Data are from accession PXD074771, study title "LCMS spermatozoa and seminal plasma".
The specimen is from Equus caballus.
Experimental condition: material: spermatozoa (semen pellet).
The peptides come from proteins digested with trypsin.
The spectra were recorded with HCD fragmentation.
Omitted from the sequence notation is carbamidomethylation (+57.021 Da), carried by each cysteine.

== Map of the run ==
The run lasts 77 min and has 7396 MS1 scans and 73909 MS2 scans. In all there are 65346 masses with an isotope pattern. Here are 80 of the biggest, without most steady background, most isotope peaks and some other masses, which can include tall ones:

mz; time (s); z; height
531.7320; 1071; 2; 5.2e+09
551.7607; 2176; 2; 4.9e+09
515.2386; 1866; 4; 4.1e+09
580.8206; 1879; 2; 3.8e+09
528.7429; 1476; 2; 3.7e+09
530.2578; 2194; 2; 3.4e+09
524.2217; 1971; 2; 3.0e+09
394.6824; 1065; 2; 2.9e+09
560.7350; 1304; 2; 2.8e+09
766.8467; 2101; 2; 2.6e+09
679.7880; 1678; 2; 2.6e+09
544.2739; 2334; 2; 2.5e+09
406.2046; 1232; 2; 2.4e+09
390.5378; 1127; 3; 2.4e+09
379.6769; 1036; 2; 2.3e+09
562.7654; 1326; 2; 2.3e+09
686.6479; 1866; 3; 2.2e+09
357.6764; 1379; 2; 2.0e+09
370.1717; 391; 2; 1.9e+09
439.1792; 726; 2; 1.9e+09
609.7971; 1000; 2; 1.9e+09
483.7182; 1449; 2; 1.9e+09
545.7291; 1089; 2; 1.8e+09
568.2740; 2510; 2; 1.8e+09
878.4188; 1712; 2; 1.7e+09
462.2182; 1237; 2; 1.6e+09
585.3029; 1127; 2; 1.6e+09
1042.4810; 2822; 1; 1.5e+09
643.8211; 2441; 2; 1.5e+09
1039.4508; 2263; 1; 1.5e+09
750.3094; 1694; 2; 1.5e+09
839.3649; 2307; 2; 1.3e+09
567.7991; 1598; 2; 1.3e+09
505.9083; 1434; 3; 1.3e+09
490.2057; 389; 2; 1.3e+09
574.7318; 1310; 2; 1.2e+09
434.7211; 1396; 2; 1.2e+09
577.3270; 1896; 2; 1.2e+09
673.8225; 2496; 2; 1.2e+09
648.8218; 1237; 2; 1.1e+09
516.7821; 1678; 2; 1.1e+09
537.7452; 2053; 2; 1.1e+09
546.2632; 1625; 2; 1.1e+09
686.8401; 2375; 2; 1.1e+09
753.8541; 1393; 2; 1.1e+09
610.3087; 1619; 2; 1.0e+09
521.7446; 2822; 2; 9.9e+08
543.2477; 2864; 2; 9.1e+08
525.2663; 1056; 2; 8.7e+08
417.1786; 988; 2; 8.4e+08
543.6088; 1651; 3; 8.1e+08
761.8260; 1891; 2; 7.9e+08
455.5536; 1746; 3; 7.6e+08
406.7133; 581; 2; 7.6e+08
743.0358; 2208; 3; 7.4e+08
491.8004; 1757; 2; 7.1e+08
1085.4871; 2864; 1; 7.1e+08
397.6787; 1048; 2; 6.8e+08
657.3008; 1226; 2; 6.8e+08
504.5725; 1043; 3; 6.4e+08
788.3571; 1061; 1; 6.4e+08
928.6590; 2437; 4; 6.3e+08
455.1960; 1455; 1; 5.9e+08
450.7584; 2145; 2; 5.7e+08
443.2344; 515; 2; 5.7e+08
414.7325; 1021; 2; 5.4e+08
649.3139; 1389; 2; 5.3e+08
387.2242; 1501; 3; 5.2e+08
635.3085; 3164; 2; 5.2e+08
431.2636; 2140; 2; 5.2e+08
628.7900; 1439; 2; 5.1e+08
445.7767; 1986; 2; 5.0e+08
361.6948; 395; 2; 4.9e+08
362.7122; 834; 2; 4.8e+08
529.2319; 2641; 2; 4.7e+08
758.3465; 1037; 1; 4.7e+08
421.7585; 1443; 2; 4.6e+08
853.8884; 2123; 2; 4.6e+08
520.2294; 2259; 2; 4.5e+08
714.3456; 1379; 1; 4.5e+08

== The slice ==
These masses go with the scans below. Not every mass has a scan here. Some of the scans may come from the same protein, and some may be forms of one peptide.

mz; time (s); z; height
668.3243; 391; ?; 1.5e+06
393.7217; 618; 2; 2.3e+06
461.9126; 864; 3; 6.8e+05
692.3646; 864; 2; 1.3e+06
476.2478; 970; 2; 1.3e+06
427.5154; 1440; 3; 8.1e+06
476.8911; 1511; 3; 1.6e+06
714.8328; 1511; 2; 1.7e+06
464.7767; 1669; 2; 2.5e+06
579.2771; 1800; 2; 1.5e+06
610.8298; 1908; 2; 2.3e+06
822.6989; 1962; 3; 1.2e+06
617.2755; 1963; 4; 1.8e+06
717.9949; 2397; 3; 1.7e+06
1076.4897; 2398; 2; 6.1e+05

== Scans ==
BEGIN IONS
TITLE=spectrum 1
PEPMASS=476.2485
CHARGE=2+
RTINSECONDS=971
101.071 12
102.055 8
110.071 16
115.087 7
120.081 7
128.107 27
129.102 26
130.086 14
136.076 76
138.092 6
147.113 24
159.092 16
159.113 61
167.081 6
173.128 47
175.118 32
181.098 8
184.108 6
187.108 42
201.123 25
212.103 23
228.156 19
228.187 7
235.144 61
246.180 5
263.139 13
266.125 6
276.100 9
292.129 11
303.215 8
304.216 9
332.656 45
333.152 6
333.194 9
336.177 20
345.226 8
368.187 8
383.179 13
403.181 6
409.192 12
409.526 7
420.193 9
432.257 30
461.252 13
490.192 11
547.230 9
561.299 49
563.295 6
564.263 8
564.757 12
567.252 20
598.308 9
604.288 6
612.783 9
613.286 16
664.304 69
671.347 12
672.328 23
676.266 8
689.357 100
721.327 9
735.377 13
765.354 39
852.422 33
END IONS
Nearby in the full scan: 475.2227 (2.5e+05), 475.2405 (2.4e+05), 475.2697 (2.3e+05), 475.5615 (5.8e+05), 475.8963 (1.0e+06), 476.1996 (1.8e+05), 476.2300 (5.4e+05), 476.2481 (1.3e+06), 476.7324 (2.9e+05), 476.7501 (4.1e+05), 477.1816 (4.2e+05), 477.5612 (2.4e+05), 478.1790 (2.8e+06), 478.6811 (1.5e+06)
Shortlist:
  VYQESGIR (99%)
From: Solute carrier family 25 member 20 (SLC25A20, F7DCX4)
Annotated peaks: 689.357 is y6, 136.076 is imm(Y), 235.144 is a2, 561.299 is y5, 852.422 is y7, 175.118 is y1, 432.257 is y4, 672.328 is y6-NH3, 336.177 is y6-H2O^2, 263.139 is b2, 671.347 is y6-H2O, 101.071 is imm(Q), 292.129 is internal YQ, 345.226 is y3, 102.055 is imm(E)

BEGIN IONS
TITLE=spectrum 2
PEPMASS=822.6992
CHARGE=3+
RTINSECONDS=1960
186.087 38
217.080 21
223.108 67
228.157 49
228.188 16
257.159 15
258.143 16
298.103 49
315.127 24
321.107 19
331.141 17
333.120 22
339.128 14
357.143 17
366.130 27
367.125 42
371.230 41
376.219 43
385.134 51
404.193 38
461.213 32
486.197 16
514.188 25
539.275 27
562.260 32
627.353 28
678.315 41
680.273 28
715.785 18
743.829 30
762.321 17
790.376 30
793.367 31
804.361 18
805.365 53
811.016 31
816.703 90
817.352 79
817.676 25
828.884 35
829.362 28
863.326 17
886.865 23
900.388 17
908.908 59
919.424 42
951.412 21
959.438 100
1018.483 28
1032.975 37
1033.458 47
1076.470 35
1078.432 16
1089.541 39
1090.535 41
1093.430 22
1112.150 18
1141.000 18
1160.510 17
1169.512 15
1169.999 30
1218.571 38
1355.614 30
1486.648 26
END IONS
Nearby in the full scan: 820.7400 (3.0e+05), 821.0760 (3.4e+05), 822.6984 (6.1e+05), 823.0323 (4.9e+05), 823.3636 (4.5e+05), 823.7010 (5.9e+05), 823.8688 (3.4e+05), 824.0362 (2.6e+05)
Shortlist:
  QGESFTCAVMHEAVENHYTQK (99%)
From: Immunoglobulin heavy constant mu (IGHM, H9GZQ9)
Annotated peaks: 959.438 is y16^2, 816.703 is prec-H2O^3, 908.908 is y15^2, 385.134 is b4-NH3, 298.103 is b3-NH3, 376.219 is y3, 919.424 is y7, 678.315 is y11^2, 1090.535 is y9 M+1, 1089.541 is y9, 1218.571 is y10, 186.087 is b2, 1032.975 is y17^2, 828.884 is y14^2, 1076.470 is y18^2, 793.367 is y13^2, 743.829 is y12^2, 1355.614 is y11, 790.376 is y6, 1018.483 is y8, 680.273 is b12-H2O^2, 539.275 is y4, 1486.648 is y12, 315.127 is b3, 886.865 is b16-H2O^2, 333.120 is internal TCA, 1093.430 is b10-H2O, 217.080 is internal ES, 715.785 is b13-H2O^2, 1141.000 is y19^2, 900.388 is y15-NH3^2, 1160.510 is b20^2, 863.326 is b8-H2O, 331.141 is internal CAV, 258.143 is y2-NH3, 1169.512 is y20^2, 257.159 is y2-H2O

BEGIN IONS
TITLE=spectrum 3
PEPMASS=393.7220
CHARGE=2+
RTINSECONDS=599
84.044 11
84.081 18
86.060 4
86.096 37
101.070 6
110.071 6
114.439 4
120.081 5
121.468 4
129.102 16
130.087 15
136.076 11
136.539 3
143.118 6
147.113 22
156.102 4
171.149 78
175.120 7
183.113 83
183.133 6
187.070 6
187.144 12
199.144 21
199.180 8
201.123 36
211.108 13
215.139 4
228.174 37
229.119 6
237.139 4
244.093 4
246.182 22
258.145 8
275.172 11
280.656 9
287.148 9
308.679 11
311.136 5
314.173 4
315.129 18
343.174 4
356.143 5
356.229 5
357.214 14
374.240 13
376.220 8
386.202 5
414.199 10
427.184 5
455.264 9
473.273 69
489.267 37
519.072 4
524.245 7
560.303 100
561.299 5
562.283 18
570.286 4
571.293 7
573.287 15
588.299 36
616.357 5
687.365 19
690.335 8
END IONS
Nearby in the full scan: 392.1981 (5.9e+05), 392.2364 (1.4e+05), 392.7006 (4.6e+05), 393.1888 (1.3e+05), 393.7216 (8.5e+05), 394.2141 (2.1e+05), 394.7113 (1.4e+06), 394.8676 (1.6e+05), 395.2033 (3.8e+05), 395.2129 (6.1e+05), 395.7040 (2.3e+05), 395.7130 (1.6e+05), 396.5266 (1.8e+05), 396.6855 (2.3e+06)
Shortlist:
  VVDPTQK (99%)
From: Alpha-1-antiproteinase 2 (P38029)
Annotated peaks: 171.149 is a2, 473.273 is y4, 588.299 is y5, 147.113 is y1, 199.144 is b2, 687.365 is y6, 84.081 is imm(K-NH3), 129.102 is y1-H2O, 130.087 is y1-NH3, 275.172 is y2, 84.044 is imm(Q-NH3), 455.264 is y4-H2O, 376.220 is y3, 258.145 is y2-NH3, 101.070 is imm(Q), 237.139 is y4^2, 314.173 is b3, 570.286 is y5-H2O

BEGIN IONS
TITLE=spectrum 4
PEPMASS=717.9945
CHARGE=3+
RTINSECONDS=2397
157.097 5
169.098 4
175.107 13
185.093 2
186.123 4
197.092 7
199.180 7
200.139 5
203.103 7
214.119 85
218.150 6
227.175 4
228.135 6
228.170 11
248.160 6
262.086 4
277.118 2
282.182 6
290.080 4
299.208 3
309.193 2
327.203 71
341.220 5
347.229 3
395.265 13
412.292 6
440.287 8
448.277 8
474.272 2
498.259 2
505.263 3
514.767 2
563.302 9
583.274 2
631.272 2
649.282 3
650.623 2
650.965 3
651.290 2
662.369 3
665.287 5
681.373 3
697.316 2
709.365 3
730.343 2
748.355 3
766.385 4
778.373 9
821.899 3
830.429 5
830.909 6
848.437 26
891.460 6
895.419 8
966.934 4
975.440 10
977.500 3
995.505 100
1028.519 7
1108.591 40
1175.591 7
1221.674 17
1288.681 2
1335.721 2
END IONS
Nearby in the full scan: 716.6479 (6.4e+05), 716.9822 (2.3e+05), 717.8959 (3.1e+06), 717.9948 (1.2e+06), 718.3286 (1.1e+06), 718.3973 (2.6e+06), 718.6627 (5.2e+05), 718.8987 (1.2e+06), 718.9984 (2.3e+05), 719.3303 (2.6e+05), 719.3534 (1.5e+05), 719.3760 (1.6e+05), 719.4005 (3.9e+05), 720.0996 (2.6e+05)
Shortlist:
  TTCEENEIFHILCGTEAK (99%)
From: Beta-defensin (DEFB121, A0A3Q2I8J9)
Annotated peaks: 175.107 is a2, 975.440 is y16^2, 778.373 is y7, 895.419 is y15^2, 203.103 is b2, 1175.591 is y10, 1028.519 is y9, 830.909 is y14^2, 891.460 is y8, 218.150 is y2, 665.287 is y6, 200.139 is y2-H2O, 766.385 is y13^2, 966.934 is y16-NH3^2, 505.263 is y5, 709.365 is y12^2, 821.899 is y14-H2O^2, 631.272 is b10^2, 185.093 is b2-H2O, 514.767 is y9^2, 1288.681 is y11

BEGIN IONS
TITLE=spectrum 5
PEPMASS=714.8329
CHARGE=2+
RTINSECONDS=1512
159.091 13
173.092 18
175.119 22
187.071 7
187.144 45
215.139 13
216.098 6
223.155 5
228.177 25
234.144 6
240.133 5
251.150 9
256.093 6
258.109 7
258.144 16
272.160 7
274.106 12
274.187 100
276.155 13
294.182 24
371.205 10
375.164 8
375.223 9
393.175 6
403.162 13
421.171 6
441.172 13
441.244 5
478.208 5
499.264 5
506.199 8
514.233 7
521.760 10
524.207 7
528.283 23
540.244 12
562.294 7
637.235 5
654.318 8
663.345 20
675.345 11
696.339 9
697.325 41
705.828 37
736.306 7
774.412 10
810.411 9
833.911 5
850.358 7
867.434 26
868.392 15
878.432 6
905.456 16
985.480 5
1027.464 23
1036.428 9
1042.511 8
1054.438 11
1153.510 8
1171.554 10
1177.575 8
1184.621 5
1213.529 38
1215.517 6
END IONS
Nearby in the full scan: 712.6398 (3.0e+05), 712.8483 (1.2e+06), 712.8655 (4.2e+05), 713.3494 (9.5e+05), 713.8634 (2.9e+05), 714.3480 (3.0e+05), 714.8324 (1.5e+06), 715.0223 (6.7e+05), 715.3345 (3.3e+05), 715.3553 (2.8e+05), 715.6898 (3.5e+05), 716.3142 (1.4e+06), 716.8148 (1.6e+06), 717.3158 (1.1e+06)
Shortlist:
  EQEHMVNWVEK (99%)
From: ATP synthase subunit b (ATP5PB, A0A9L0TAR1)
Annotated peaks: 705.828 is prec-H2O^2, 905.456 is y7, 258.144 is y2-H2O, 159.091 is imm(W), 276.155 is y2, 1054.438 is b8, 675.345 is y5, 1171.554 is y9, 521.760 is y8^2, 774.412 is y6, 375.223 is y3, 1036.428 is b8-H2O, 506.199 is b4-H2O, 1042.511 is y8, 1153.510 is b9, 850.358 is b7-H2O, 524.207 is b4, 258.109 is b2, 736.306 is b6-H2O, 499.264 is internal VNWV, 637.235 is b5-H2O

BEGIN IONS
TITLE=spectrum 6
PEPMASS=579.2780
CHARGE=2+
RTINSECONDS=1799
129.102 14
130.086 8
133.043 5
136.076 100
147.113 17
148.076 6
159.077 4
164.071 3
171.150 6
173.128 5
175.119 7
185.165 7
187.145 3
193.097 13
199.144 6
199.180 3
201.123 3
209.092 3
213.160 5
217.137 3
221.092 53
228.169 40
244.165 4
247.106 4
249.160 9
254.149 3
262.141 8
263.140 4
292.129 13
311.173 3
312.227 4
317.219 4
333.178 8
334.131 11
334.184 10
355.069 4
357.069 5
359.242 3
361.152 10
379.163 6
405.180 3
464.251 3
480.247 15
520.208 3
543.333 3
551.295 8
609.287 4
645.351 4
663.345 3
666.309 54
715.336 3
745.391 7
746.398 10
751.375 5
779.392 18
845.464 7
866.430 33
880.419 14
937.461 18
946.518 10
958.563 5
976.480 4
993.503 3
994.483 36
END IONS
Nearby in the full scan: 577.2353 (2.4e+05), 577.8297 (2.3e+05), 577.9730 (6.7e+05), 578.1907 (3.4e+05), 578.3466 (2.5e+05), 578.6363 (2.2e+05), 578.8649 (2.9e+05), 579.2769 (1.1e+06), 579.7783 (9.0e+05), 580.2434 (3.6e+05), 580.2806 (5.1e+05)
Shortlist:
  YGASIGEFADK (99%)
From: ATP synthase subunit b (ATP5PB, A0A9L0TAR1)
Annotated peaks: 136.076 is imm(Y), 666.309 is y6, 221.092 is b2, 994.483 is y10, 866.430 is y8, 779.392 is y7, 937.461 is y9, 147.113 is y1, 480.247 is y4, 129.102 is y1-H2O, 193.097 is a2, 292.129 is b3, 361.152 is b4-H2O, 262.141 is y2, 333.178 is y3, 130.086 is y1-NH3, 379.163 is b4, 173.128 is internal SI-CO, 609.287 is y5, 976.480 is y10-H2O, 159.077 is internal AS, 201.123 is internal SI

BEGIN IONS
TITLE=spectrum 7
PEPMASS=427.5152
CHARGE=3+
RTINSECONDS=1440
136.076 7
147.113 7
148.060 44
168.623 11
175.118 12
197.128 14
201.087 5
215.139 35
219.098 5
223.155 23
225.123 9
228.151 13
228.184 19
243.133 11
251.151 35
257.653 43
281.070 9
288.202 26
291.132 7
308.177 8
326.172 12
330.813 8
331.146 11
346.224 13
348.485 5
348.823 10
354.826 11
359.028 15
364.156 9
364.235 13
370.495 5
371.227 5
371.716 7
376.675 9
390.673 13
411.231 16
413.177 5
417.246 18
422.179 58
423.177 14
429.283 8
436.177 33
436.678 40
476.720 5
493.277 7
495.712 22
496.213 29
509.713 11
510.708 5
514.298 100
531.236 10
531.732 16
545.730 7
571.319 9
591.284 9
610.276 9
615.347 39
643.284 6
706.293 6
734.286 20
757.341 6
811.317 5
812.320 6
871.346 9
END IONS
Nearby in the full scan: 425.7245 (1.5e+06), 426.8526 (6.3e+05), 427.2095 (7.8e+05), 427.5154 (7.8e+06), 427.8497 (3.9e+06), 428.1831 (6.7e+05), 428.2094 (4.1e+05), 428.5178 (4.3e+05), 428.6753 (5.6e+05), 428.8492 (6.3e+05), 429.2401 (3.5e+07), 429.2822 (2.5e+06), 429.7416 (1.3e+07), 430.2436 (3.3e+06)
Shortlist: no reliable match

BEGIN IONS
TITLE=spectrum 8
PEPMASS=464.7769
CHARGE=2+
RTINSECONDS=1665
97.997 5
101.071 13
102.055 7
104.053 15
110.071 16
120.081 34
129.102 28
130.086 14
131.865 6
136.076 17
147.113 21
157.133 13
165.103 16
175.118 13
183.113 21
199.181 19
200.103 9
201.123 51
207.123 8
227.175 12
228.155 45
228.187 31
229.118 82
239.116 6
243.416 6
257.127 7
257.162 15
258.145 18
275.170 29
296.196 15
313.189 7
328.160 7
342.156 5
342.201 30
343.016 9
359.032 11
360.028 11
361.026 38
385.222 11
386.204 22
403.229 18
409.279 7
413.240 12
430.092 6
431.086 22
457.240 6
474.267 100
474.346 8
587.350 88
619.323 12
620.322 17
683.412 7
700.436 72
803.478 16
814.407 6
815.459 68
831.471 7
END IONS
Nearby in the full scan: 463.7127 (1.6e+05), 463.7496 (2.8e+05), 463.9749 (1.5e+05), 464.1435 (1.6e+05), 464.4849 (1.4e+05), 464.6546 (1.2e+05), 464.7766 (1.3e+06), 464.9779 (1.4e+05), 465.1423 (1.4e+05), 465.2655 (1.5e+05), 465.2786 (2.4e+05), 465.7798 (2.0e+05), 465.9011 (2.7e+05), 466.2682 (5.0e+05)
Shortlist:
  LDLLAQQK (99%)
From: ATPase H+ transporting V1 subunit E2 (ATP6V1E2, F6ZMJ5)
Annotated peaks: 474.267 is y4, 587.350 is y5, 229.118 is b2, 700.436 is y6, 815.459 is y7, 201.123 is a2, 342.201 is b3, 275.170 is y2, 129.102 is y1-H2O, 386.204 is y3-NH3, 147.113 is y1, 199.181 is internal LL-CO, 403.229 is y3, 258.145 is y2-NH3, 257.162 is y2-H2O, 130.086 is y1-NH3, 101.071 is imm(Q), 227.175 is internal LL, 413.240 is internal DLLA, 385.222 is y3-H2O, 200.103 is internal AQ, 683.412 is y6-NH3, 313.189 is internal LAQ, 328.160 is internal AQQ, 457.240 is y4-NH3

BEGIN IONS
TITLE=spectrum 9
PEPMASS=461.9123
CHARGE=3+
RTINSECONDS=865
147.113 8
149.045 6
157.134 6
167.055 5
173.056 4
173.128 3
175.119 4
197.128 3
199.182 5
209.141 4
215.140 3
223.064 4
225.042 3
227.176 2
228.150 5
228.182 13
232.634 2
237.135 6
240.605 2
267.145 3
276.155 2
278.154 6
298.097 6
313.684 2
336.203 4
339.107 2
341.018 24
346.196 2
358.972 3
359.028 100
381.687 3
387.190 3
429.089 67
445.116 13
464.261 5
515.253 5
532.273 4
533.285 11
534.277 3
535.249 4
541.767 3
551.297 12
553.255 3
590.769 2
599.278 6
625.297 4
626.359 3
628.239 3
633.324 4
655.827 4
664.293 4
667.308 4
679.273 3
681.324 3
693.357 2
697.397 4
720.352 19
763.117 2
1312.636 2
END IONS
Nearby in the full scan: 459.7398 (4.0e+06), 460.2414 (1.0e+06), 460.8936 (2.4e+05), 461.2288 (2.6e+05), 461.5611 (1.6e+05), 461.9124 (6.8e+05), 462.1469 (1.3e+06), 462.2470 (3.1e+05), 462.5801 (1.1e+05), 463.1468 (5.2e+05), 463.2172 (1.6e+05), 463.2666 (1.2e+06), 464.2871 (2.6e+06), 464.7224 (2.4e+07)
Shortlist:
  HVVQSLSTQQEK (99%)
From: ATP synthase subunit b (ATP5PB, A0A9L0TAR1)
Annotated peaks: 720.352 is y6, 551.297 is b5, 533.285 is b5-H2O, 147.113 is y1, 237.135 is b2, 464.261 is b4, 633.324 is y5, 532.273 is y4, 209.141 is a2, 336.203 is b3, 387.190 is y3-NH3, 267.145 is b5-H2O^2, 276.155 is y2, 232.634 is b4^2

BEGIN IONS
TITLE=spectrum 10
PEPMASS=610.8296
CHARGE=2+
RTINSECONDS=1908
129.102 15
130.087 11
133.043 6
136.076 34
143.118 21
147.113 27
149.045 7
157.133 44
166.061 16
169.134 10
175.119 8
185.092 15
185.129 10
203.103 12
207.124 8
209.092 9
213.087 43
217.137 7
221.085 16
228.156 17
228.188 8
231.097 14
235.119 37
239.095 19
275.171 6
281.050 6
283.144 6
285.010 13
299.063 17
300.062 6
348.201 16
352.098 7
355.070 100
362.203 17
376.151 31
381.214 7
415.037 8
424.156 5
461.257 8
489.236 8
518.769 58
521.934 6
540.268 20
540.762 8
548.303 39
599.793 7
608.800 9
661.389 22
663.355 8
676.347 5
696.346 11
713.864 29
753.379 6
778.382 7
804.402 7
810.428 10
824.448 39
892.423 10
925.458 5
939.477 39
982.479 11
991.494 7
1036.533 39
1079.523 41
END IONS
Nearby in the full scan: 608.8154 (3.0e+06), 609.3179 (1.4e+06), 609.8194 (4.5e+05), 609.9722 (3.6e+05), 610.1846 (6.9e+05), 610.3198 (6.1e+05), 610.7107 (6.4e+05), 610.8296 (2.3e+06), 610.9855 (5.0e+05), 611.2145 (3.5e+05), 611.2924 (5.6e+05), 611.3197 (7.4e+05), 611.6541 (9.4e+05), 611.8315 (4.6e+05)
Shortlist:
  AIPDYISVSQK (99%)
From: ATPase H+ transporting V1 subunit E2 (ATP6V1E2, F6ZMJ5)
Annotated peaks: 518.769 is y9^2, 157.133 is a2, 939.477 is y8, 824.448 is y7, 1036.533 is y9, 548.303 is y5, 136.076 is imm(Y), 376.151 is internal PDY, 147.113 is y1, 661.389 is y6, 362.203 is y3, 129.102 is y1-H2O, 130.087 is y1-NH3, 185.129 is b2, 489.236 is internal IPDY, 275.171 is y2

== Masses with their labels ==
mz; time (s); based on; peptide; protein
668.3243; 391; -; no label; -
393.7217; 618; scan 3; VVDPTQK; Alpha-1-antiproteinase 2 (P38029)
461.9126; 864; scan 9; HVVQSLSTQQEK; ATP5PB
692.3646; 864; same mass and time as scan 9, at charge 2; HVVQSLSTQQEK; ATP5PB
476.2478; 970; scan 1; VYQESGIR; SLC25A20
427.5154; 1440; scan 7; no label; -
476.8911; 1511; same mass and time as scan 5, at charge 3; EQEHMVNWVEK; ATP5PB
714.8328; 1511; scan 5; EQEHMVNWVEK; ATP5PB
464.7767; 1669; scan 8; LDLLAQQK; ATP6V1E2
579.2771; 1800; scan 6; YGASIGEFADK; ATP5PB
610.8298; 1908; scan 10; AIPDYISVSQK; ATP6V1E2
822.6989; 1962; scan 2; QGESFTCAVMHEAVENHYTQK; IGHM
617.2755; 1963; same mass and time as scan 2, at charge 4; QGESFTCAVMHEAVENHYTQK; IGHM
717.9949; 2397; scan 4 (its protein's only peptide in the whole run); TTCEENEIFHILCGTEAK; DEFB121 (rests on one peptide)
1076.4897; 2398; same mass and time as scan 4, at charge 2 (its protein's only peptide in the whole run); TTCEENEIFHILCGTEAK; DEFB121 (rests on one peptide)

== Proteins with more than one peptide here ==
- Scans 5, 6 and 9: 3 peptides of ATP synthase subunit b (ATP5PB, A0A9L0TAR1). These scans cover residues 147-157 and 242-264 of its 287 residues.
- Scans 8 and 10: 2 peptides of ATPase H+ transporting V1 subunit E2 (ATP6V1E2, F6ZMJ5). These scans cover residues 151-161 and 200-207 of its 226 residues.